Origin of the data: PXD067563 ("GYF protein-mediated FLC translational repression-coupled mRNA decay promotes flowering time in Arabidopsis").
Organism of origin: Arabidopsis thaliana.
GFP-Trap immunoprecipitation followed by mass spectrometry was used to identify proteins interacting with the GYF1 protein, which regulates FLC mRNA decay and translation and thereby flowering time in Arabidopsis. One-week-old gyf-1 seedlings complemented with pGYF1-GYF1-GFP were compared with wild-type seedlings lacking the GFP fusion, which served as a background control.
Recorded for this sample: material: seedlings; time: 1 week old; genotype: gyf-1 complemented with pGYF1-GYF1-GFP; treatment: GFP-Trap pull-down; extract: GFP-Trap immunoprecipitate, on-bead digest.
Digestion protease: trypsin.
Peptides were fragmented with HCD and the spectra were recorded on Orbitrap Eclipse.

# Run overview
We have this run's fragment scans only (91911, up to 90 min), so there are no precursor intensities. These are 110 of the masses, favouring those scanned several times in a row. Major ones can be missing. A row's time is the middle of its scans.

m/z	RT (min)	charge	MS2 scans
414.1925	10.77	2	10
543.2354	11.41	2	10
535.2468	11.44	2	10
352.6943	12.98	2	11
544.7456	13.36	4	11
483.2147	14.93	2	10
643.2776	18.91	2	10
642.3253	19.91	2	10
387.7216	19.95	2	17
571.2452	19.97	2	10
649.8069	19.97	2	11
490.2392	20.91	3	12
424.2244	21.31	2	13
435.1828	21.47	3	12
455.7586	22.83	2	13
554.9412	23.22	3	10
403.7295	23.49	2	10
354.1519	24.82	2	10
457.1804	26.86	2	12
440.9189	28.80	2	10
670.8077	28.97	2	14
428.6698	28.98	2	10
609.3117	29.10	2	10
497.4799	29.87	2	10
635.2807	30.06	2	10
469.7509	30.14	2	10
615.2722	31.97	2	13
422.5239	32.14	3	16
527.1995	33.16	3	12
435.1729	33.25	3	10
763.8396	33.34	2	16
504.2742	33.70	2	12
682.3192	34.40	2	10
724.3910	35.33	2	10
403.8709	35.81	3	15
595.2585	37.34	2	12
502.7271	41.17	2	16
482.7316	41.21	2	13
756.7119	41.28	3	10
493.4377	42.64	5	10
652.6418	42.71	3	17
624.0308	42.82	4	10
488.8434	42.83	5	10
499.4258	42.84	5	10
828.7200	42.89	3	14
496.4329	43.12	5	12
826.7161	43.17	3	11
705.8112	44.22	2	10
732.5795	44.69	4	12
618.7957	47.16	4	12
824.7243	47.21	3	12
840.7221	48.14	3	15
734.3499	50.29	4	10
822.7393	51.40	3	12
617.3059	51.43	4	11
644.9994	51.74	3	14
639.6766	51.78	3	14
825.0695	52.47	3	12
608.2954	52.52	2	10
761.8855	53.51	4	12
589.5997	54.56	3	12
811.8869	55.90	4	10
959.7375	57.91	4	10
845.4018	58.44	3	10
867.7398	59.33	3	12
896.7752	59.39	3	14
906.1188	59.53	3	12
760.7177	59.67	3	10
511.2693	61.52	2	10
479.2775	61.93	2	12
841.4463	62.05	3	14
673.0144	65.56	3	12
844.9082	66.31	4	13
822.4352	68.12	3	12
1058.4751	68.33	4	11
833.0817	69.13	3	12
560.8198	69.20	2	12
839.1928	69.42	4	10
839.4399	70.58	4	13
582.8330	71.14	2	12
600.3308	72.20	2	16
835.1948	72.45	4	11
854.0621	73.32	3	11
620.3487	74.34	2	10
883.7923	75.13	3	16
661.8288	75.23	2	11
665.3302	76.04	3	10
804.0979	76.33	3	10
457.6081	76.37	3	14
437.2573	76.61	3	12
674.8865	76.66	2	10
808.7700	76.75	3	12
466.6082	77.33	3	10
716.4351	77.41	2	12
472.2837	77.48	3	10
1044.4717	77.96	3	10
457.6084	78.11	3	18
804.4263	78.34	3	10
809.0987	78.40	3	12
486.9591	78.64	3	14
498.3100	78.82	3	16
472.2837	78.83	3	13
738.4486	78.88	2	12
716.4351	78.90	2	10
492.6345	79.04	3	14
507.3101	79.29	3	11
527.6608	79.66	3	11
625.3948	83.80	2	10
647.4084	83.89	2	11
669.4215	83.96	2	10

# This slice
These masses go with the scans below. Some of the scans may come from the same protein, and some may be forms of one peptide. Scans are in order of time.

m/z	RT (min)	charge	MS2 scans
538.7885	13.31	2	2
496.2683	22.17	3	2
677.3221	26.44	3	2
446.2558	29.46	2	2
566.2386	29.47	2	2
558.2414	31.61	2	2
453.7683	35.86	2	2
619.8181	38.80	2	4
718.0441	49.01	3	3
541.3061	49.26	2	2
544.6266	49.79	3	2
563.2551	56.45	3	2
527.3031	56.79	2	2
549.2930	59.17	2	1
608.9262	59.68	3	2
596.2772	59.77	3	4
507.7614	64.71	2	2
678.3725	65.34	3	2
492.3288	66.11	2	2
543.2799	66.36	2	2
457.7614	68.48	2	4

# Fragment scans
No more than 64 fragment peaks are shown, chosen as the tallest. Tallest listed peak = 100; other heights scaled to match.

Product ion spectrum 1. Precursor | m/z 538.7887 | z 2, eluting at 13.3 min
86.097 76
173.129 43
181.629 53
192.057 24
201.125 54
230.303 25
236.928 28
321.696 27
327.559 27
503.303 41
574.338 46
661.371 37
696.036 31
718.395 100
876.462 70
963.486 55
Top hit: LSGTGSAGATVR (99%)
Protein: Phosphoglucomutase, chloroplastic (PGMP, Q9SCY0)
Annotated peaks:
ion	m/z
y(5)	503.303
y(6)	574.338
y(7)	661.371
y(8)	718.395
y(10)	876.462
y(11)	963.486
b(2)	201.125
a(2)	173.129
imm(L/I)	86.097

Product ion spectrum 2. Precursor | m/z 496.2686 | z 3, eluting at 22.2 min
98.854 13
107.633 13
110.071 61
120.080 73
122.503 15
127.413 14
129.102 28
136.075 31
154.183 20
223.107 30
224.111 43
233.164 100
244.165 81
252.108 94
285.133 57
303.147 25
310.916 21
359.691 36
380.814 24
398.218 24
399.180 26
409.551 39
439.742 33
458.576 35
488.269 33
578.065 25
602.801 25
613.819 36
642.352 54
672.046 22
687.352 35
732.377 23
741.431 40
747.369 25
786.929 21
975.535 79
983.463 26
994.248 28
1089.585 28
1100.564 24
Top hit: IFHNPHVNVANPK (99%)
Protein: Probable 2-oxoacid dependent dioxygenase (GSL-OH, Q9SKK4)
Annotated peaks:
ion	m/z
y(2)	244.165
y(6)	642.352
y(7)	741.431
y(8)++	439.742
y(9)	975.535
y(9)++	488.269
y(10)	1089.585
y(11)++	613.819
y(11)+++	409.551
y(12)++	687.352
b(3)	398.218
y(1)-H2O	129.102
a(2)	233.164
internal HN	252.108
internal FH	285.133
imm(H)	110.071
imm(F)	120.080

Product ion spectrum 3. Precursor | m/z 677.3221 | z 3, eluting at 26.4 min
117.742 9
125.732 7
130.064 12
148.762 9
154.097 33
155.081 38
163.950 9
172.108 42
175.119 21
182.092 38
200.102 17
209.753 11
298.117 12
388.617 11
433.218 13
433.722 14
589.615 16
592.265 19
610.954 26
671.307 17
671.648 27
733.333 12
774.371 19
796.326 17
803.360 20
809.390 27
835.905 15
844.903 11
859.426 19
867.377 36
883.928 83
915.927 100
Top hit: unknown

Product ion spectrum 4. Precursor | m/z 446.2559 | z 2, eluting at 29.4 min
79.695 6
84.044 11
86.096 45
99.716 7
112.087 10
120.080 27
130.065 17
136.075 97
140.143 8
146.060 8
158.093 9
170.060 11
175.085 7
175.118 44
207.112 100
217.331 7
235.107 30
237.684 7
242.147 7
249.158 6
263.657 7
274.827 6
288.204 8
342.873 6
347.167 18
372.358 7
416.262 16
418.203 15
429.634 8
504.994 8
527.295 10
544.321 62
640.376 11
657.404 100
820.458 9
Top hit: AYIQQLR (99%)
Protein: Glucose-6-phosphate isomerase 1, chloroplastic (PGI1, Q8H103)
Annotated peaks:
ion	m/z
y(1)	175.118
y(2)	288.204
y(3)	416.262
y(4)	544.321
y(5)	657.404
b(2)	235.107
y(1)-NH3	158.093
y(4)-NH3	527.295
y(5)-NH3	640.376
a(2)	207.112
imm(Q-NH3)	84.044
imm(L/I)	86.096
imm(R-NH3)	112.087
imm(Y)	136.075

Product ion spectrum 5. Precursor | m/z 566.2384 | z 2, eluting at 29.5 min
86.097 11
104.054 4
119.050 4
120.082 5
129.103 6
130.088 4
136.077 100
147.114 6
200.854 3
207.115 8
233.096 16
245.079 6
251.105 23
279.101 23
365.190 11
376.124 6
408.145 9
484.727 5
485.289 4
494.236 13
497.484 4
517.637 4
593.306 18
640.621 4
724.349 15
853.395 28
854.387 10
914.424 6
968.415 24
Top hit: YDEMVEAM(ox)K (99%)
Protein: 14-3-3-like protein GF14 epsilon (GRF10, P48347) (or a close relative)
Annotated peaks:
ion	m/z
y(1)	147.114
y(3)	365.190
y(4)	494.236
y(5)	593.306
y(6)	724.349
y(7)	853.395
y(8)	968.415
b(2)	279.101
b(3)	408.145
y(1)-H2O	129.103
y(1)-NH3	130.088
a(2)	251.105
internal DE	245.079
internal DEM	376.124
imm(M)	104.054
imm(Y)	136.077

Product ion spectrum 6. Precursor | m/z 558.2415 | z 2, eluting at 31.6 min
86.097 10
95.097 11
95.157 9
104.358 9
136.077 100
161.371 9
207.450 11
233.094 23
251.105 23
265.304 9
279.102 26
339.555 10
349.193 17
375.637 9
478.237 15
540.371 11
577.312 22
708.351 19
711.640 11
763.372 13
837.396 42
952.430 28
Relative to scan 5, the neutral mass is about 15.99 Da lighter. The peaks in common include scan 5's b(2). Moved by the same mass: scan 5's y(3) to 349.193, y(4) to 478.237, y(5) to 577.312, y(6) to 708.351, y(7) to 837.396.
Top hit: YDEMVEAMK (99%)
Protein: 14-3-3-like protein GF14 epsilon (GRF10, P48347) (or a close relative)
Annotated peaks:
ion	m/z
y(3)	349.193
y(4)	478.237
y(5)	577.312
y(6)	708.351
y(7)	837.396
y(8)	952.430
b(2)	279.102
a(2)	251.105
imm(Y)	136.077

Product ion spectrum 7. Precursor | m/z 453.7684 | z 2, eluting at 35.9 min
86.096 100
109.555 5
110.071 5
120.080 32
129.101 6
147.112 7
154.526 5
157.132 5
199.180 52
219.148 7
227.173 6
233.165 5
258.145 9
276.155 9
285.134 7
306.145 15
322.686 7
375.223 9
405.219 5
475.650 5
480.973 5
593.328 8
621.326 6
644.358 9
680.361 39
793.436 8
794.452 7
Top hit: IISAFVEK (98%)
Protein: Root phototropism protein 2 (RPT2, Q682S0)
Annotated peaks:
ion	m/z
y(1)	147.112
y(2)	276.155
y(3)	375.223
y(5)	593.328
y(6)	680.361
y(7)	793.436
b(2)	227.173
y(1)-H2O	129.101
y(2)-H2O	258.145
a(2)	199.180
internal SAF	306.145
imm(L/I)	86.096
imm(F)	120.080

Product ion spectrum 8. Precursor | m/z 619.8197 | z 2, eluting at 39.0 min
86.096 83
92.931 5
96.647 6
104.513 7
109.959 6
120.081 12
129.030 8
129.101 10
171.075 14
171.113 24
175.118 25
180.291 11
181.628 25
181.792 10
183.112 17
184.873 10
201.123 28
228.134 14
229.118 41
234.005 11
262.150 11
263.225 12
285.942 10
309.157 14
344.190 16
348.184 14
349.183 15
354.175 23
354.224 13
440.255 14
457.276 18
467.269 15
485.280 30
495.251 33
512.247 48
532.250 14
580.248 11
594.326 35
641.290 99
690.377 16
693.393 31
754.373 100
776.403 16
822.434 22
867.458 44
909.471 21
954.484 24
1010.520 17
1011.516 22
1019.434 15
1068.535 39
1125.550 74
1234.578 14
Top hit: LGGGSLIEYSSR (99%)
Protein: FAD synthase (F12E4_190, Q94EY8)
Annotated peaks:
ion	m/z
y(1)	175.118
y(2)	262.150
y(3)	349.183
y(4)	512.247
y(5)	641.290
y(6)	754.373
y(7)	867.458
y(8)	954.484
y(9)	1011.516
y(10)	1068.535
y(11)	1125.550
b(2)	171.113
b(3)	228.134
b(6)	485.280
b(5)-H2O	354.175
b(6)-H2O	467.269
a(6)	457.276
internal SL-H2O	183.112
internal SL	201.123
imm(L/I)	86.096

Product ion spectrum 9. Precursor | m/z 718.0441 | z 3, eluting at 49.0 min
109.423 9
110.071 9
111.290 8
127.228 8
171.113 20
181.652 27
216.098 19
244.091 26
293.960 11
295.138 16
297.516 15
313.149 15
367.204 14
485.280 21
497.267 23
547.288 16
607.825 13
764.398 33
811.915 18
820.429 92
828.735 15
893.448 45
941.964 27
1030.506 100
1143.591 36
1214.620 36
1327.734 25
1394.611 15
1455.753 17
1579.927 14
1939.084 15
Top hit: IGVNEPSQLAIHENAYGLAR (99%)
Protein: Fructose-bisphosphate aldolase 6, cytosolic (FBA6, Q9SJQ9)
Annotated peaks:
ion	m/z
y(7)	764.398
y(8)	893.448
y(9)	1030.506
y(10)	1143.591
y(11)	1214.620
y(11)++	607.825
y(12)	1327.734
y(13)	1455.753
y(15)++	820.429
y(17)++	941.964
b(2)	171.113
y(15)-NH3++	811.915
b(4)-NH3	367.204
internal SQ	216.098
internal NE	244.091
internal PSQ-H2O	295.138
internal PSQ	313.149
imm(H)	110.071

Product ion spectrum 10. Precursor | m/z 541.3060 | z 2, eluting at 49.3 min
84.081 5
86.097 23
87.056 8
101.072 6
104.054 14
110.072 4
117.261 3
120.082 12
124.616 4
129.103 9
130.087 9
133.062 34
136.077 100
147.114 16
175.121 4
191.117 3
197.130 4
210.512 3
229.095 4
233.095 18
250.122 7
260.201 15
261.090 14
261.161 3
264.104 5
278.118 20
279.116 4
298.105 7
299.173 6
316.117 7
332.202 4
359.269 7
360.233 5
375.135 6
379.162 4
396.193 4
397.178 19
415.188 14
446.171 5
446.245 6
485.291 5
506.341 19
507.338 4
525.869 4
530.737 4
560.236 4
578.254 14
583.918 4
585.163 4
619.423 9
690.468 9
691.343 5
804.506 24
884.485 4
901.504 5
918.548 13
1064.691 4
Top hit: YNNAIFVIK (99%)
Protein: FAD synthase (F12E4_190, Q94EY8)
Annotated peaks:
ion	m/z
y(1)	147.114
y(2)	260.201
y(3)	359.269
y(4)	506.341
y(5)	619.423
y(6)	690.468
y(7)	804.506
y(8)	918.548
b(2)	278.118
y(1)-H2O	129.103
y(1)-NH3	130.087
b(2)-NH3	261.090
b(3)-NH3	375.135
b(4)-NH3	446.171
a(2)	250.122
internal NN	229.095
internal IF	261.161
internal NAI	299.173
internal AIF	332.202
internal IFV	360.233
internal NAIF	446.245
imm(K-NH3)	84.081
imm(L/I)	86.097
imm(N)	87.056
imm(F)	120.082
imm(Y)	136.077

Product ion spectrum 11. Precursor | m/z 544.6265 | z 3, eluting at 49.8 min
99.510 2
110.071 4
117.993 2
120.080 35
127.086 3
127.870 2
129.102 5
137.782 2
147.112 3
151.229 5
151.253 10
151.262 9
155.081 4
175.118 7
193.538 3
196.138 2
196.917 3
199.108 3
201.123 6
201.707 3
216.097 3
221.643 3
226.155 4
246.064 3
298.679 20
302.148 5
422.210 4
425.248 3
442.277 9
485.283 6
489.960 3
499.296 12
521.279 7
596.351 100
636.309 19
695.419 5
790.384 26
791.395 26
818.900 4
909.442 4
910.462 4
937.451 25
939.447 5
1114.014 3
Top hit: HGNLVDPGFVPGPGLR (99%)
Protein: NEDD8-activating enzyme E1 catalytic subunit (ECR1, O65041)
Annotated peaks:
ion	m/z
y(1)	175.118
y(4)	442.277
y(4)++	221.643
y(5)	499.296
y(6)	596.351
y(6)++	298.679
y(7)	695.419
b(4)	422.210
b(5)	521.279
b(6)	636.309
b(8)	790.384
b(9)	937.451
y(4)-NH3	425.248
internal PG-CO	127.086
internal PG	155.081
internal PGF	302.148
imm(H)	110.071
imm(F)	120.080
b(8) isotope	791.395

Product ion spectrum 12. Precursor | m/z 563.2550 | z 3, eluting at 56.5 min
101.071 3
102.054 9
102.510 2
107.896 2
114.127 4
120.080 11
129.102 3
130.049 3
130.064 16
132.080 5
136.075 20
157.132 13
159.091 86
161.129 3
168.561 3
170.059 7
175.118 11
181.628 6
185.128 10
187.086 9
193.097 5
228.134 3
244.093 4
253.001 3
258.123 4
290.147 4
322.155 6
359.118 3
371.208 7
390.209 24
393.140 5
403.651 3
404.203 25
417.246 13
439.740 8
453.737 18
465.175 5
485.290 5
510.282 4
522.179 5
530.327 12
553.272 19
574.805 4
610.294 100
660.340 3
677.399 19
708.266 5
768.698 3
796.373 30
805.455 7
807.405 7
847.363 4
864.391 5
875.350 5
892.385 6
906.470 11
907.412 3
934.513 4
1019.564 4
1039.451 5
Top hit: IAWYDNEWGYSQR (99%)
Protein: Glyceraldehyde-3-phosphate dehydrogenase GAPA1, chloroplastic (GAPA1, P25856) (or a close relative)
Annotated peaks:
ion	m/z
y(1)	175.118
y(3)	390.209
y(4)	553.272
y(5)	610.294
y(6)	796.373
y(8)	1039.451
b(2)	185.128
b(3)	371.208
b(7)	892.385
y(7)-H2O	907.412
b(7)-NH3	875.350
a(2)	157.132
a(7)	864.391
internal NE	244.093
internal AW	258.123
internal DNE	359.118
internal YDN	393.140
internal WYD	465.175
internal YDNE	522.179
imm(Q)	101.071
imm(E)	102.054
imm(Y)	136.075
imm(W)	159.091

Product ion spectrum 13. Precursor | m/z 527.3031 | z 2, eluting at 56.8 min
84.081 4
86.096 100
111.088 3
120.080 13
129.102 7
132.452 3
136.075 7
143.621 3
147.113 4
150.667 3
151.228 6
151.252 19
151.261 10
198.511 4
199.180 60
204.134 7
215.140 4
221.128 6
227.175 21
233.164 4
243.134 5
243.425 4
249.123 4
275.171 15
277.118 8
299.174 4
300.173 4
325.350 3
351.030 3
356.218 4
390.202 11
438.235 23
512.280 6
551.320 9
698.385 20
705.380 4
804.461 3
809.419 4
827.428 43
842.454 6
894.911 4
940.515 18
Top hit: ILEFIYAGK (99%)
Protein: Indole-3-acetic acid-amido synthetase GH3.10 (GH3.10, Q9ZNS2)
Annotated peaks:
ion	m/z
y(1)	147.113
y(2)	204.134
y(3)	275.171
y(4)	438.235
y(5)	551.320
y(6)	698.385
y(7)	827.428
y(8)	940.515
b(2)	227.175
b(3)	356.218
y(1)-H2O	129.102
y(7)-H2O	809.419
a(2)	199.180
internal LE-CO	215.140
internal LE	243.134
internal EF-CO	249.123
internal EF	277.118
internal LEF	390.202
imm(K-NH3)	84.081
imm(L/I)	86.096
imm(F)	120.080
imm(Y)	136.075

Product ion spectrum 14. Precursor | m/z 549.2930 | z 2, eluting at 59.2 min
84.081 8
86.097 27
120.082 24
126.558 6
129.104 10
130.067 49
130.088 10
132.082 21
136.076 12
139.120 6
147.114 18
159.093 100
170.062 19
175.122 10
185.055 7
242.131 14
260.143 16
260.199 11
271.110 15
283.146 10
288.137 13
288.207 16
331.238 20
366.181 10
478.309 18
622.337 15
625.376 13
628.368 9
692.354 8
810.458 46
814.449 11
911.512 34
Top hit: WTGQFFALK (99%)
Protein: Mitogen-activated protein kinase kinase 2 (MKK2, Q9S7U9)
Annotated peaks:
ion	m/z
y(1)	147.114
y(2)	260.199
y(3)	331.238
y(4)	478.309
y(5)	625.376
y(7)	810.458
y(8)	911.512
b(2)	288.137
y(1)-H2O	129.104
y(1)-NH3	130.088
a(2)	260.143
imm(K-NH3)	84.081
imm(L/I)	86.097
imm(F)	120.082
imm(W)	159.093

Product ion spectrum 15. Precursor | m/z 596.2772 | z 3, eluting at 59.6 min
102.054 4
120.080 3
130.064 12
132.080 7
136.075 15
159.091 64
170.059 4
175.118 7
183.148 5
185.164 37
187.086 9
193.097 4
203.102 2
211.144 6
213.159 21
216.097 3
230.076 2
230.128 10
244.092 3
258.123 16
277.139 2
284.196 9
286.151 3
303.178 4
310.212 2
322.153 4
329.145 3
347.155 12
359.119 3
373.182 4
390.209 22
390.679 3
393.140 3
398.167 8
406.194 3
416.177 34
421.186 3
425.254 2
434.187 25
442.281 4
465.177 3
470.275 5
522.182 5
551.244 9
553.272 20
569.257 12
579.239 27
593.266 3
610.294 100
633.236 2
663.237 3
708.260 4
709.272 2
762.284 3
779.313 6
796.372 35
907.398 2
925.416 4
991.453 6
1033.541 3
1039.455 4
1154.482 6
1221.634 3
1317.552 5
Relative to scan 12, this peptide measures about 99.07 Da heavier. Shared peaks include scan 12's y(1), y(3), y(4), y(5), y(6) and y(8). Shifted by that mass: that scan's b(2) to 284.196 (b(3) here), b(3) to 470.275 (b(4) here), b(7) to 991.453 (b(8) here).
Top hit: VIAWYDNEWGYSQR (99%)
Protein: Glyceraldehyde-3-phosphate dehydrogenase GAPA1, chloroplastic (GAPA1, P25856) (or a close relative)
Annotated peaks:
ion	m/z
y(1)	175.118
y(2)	303.178
y(3)	390.209
y(4)	553.272
y(4)++	277.139
y(5)	610.294
y(6)	796.372
y(7)	925.416
y(8)	1039.455
y(9)	1154.482
y(10)	1317.552
b(2)	213.159
b(3)	284.196
b(4)	470.275
b(8)	991.453
y(2)-NH3	286.151
y(3)-NH3	373.182
y(5)-NH3	593.266
y(7)-H2O	907.398
a(2)	185.164
a(4)	442.281
internal SQ	216.097
internal DN	230.076
internal AW-CO	230.128
internal NE	244.092
internal AW	258.123
internal DNE	359.119
internal YDN	393.140
internal AWY	421.186
internal WYD	465.177
internal YDNE	522.182
imm(E)	102.054
imm(Y)	136.075
imm(W)	159.091

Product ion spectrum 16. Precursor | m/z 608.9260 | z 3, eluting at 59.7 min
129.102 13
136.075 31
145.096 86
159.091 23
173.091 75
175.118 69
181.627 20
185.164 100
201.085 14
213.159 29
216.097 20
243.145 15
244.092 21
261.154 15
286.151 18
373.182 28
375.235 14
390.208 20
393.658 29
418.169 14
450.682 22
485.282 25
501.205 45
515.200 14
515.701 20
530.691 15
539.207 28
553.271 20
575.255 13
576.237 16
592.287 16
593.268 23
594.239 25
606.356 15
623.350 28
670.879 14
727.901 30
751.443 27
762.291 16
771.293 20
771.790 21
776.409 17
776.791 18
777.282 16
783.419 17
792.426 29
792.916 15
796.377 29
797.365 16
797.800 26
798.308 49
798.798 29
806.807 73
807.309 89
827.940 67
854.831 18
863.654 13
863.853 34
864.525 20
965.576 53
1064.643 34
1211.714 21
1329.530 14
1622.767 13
Top hit: VIAWYDNEWGYSQR with a calcium ion in place of two protons (+37.947 Da) (unlocalised) (40%)
Protein: Glyceraldehyde-3-phosphate dehydrogenase GAPA1, chloroplastic (GAPA1, P25856) (or a close relative), if the peptide is right
Annotated peaks:
ion	m/z
y(1)	175.118
y(3)	390.208
y(4)	553.271
y(6)	796.377
y(11)++	771.293
y(12)++	806.807
b(2)	213.159
y(2)-NH3	286.151
y(3)-NH3	373.182
y(5)-H2O	592.287
y(5)-NH3	593.268
y(11)-H2O++	762.291
y(12)-H2O++	797.800
y(13)-NH3++	854.831
a(2)	185.164
imm(Y)	136.075
imm(W)	159.091
y(11)++ isotope	771.790
y(12)-H2O++ isotope	798.308
y(12)++ isotope	807.309

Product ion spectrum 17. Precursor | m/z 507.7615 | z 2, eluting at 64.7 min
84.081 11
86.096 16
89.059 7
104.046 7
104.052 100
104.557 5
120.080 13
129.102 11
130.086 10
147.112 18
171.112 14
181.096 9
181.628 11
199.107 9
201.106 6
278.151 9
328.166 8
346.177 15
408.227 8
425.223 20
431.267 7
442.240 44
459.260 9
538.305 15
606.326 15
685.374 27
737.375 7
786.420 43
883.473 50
Top hit: MPTFIFMK (99%)
Protein: Thioredoxin H3 (TRX3, Q42403)
Annotated peaks:
ion	m/z
y(1)	147.112
y(2)	278.151
y(3)	425.223
y(4)	538.305
y(5)	685.374
y(6)	786.420
y(7)	883.473
y(7)++	442.240
b(6)	737.375
y(1)-H2O	129.102
y(1)-NH3	130.086
a(2)	201.106
internal PT-CO	171.112
internal PT-H2O	181.096
internal PT	199.107
internal PTF-H2O	328.166
internal PTF	346.177
internal FIF	408.227
internal PTFI	459.260
internal PTFIF	606.326
imm(K-NH3)	84.081
imm(L/I)	86.096
imm(M)	104.052
imm(F)	120.080

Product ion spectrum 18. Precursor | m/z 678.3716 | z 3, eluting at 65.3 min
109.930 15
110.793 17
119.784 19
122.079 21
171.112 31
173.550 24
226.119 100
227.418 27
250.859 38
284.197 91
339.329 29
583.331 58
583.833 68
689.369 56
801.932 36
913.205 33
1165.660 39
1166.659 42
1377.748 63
Top hit: GLLFPQPDPETHIISQLK (90%)
Protein: HXXXD-type acyl-transferase family protein (At5g67150, A0A5S9YI09)
Annotated peaks:
ion	m/z
y(10)	1165.660
y(10)++	583.331
y(12)	1377.748
y(12)++	689.369
y(14)++	801.932
b(2)	171.112
b(3)	284.197
internal PQ	226.119
y(10)++ isotope	583.833
y(10) isotope	1166.659

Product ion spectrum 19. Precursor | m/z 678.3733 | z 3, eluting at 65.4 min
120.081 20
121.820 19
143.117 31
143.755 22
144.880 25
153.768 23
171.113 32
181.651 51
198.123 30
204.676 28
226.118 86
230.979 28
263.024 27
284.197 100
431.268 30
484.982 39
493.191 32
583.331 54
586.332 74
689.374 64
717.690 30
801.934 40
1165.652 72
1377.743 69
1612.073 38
Same precursor as scan 18 and at about the same time. Shared peaks include that scan's b(2), b(3), y(10), y(10)++, y(12), y(12)++ and y(14)++.
Top hit: GLLFPQPDPETHIISQLK (90%)
Protein: HXXXD-type acyl-transferase family protein (At5g67150, A0A5S9YI09)
Annotated peaks:
ion	m/z
y(10)	1165.652
y(10)++	583.331
y(12)	1377.743
y(12)++	689.374
y(14)++	801.934
b(2)	171.113
b(3)	284.197
b(4)	431.268
a(2)	143.117
internal PQ-CO	198.123
internal PQ	226.118
imm(F)	120.081

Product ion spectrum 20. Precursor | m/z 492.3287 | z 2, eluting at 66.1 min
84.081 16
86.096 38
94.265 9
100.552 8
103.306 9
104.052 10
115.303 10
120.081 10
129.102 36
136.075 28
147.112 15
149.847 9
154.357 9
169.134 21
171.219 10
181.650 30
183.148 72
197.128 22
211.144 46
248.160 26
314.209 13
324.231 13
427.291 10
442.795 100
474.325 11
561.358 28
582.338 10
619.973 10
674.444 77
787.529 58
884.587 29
Top hit: VPLLSLITK (99%)
Protein: Bifunctional riboflavin biosynthesis protein RIBA 1, chloroplastic (RIBA1, P47924)
Annotated peaks:
ion	m/z
y(1)	147.112
y(2)	248.160
y(4)	474.325
y(5)	561.358
y(6)	674.444
y(7)	787.529
y(8)	884.587
y(8)++	442.795
b(2)	197.128
y(1)-H2O	129.102
a(2)	169.134
internal PL-CO	183.148
internal PL	211.144
internal LLS	314.209
internal LLSL	427.291
imm(K-NH3)	84.081
imm(L/I)	86.096

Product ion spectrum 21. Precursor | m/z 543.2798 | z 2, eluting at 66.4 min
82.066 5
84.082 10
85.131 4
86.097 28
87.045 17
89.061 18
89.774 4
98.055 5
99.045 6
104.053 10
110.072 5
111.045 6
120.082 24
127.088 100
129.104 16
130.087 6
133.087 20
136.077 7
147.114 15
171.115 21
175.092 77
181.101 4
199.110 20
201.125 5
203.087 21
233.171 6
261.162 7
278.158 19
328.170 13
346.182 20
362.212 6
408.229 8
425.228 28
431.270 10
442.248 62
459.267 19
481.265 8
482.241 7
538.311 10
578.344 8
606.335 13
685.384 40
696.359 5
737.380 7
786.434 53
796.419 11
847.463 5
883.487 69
Against scan 17, this peptide measures about 71.04 Da heavier. Shared peaks include scan 17's y(1), y(2), y(3), y(4), y(5), y(6), y(7) and y(7)++.
Top hit: AMPTFIFMK (99%)
Protein: Thioredoxin H3 (TRX3, Q42403)
Annotated peaks:
ion	m/z
y(1)	147.114
y(2)	278.158
y(3)	425.228
y(4)	538.311
y(5)	685.384
y(6)	786.434
y(7)	883.487
y(7)++	442.248
b(2)	203.087
y(1)-H2O	129.104
y(1)-NH3	130.087
a(2)	175.092
internal PT-CO	171.115
internal PT-H2O	181.101
internal PT	199.110
internal FI	261.162
internal PTF-H2O	328.170
internal PTF	346.182
internal TFI	362.212
internal PTFI	459.267
internal PTFIF	606.335
internal PTFIFM	737.380
imm(K-NH3)	84.082
imm(L/I)	86.097
imm(M)	104.053
imm(F)	120.082

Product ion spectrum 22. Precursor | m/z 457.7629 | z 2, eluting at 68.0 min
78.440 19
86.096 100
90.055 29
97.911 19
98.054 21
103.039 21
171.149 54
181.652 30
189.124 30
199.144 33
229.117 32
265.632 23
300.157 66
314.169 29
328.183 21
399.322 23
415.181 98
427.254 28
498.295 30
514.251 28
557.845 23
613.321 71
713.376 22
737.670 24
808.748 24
Top hit: VVDLADIVA (99%)
Protein: Glyceraldehyde-3-phosphate dehydrogenase GAPA1, chloroplastic (GAPA1, P25856) (or a close relative)
Annotated peaks:
ion	m/z
y(1)	90.055
y(2)	189.124
b(2)	199.144
b(3)	314.169
b(4)	427.254
b(5)	498.295
b(6)	613.321
a(2)	171.149
internal DL	229.117
internal DLA	300.157
internal VDL	328.183
internal DLAD	415.181
imm(L/I)	86.096

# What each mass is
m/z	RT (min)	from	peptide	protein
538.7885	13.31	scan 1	LSGTGSAGATVR	PGMP
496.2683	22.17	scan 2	IFHNPHVNVANPK	GSL-OH
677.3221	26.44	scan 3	unknown	-
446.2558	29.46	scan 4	AYIQQLR	PGI1
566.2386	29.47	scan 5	YDEMVEAM(ox)K	GRF10 (or a close relative)
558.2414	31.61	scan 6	YDEMVEAMK	GRF10 (or a close relative)
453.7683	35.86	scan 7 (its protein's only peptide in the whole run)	IISAFVEK	RPT2 (rests on one peptide)
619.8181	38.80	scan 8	LGGGSLIEYSSR	FAD synthase (Q94EY8)
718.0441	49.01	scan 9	IGVNEPSQLAIHENAYGLAR	FBA6
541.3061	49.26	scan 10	YNNAIFVIK	FAD synthase (Q94EY8)
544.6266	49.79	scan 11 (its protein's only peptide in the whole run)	HGNLVDPGFVPGPGLR	ECR1 (rests on one peptide)
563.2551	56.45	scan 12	IAWYDNEWGYSQR	GAPA1 (or a close relative)
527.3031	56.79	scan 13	ILEFIYAGK	GH3.10
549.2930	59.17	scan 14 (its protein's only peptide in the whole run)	WTGQFFALK	MKK2 (rests on one peptide)
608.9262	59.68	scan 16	VIAWYDNEWGYSQR plus a calcium ion in place of two protons (+37.947 Da), site not determined (only a guess)	GAPA1 (or a close relative), if the peptide is right
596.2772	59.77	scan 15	VIAWYDNEWGYSQR	GAPA1 (or a close relative)
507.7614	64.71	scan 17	MPTFIFMK	TRX3
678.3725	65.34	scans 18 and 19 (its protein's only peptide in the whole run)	GLLFPQPDPETHIISQLK	HXXXD-type acyl-transferase family protein (A0A5S9YI09) (rests on one peptide)
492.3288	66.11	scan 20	VPLLSLITK	RIBA1
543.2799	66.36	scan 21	AMPTFIFMK	TRX3
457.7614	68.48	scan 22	VVDLADIVA	GAPA1 (or a close relative)

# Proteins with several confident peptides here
- Scans 8 and 10: 2 peptides of FAD synthase (F12E4_190, Q94EY8). These scans cover residues 19-27 and 416-427 of its 497 residues.
- Scans 12, 15 and 22: 3 peptides of Glyceraldehyde-3-phosphate dehydrogenase GAPA1, chloroplastic (GAPA1, P25856). These scans cover residues 370-392 of its 396 residues. Each could also come from a close relative. Scan 16 may belong here too.
- Scans 17 and 21: 2 peptides of Thioredoxin H3 (TRX3, Q42403). These scans cover residues 80-88 of its 118 residues.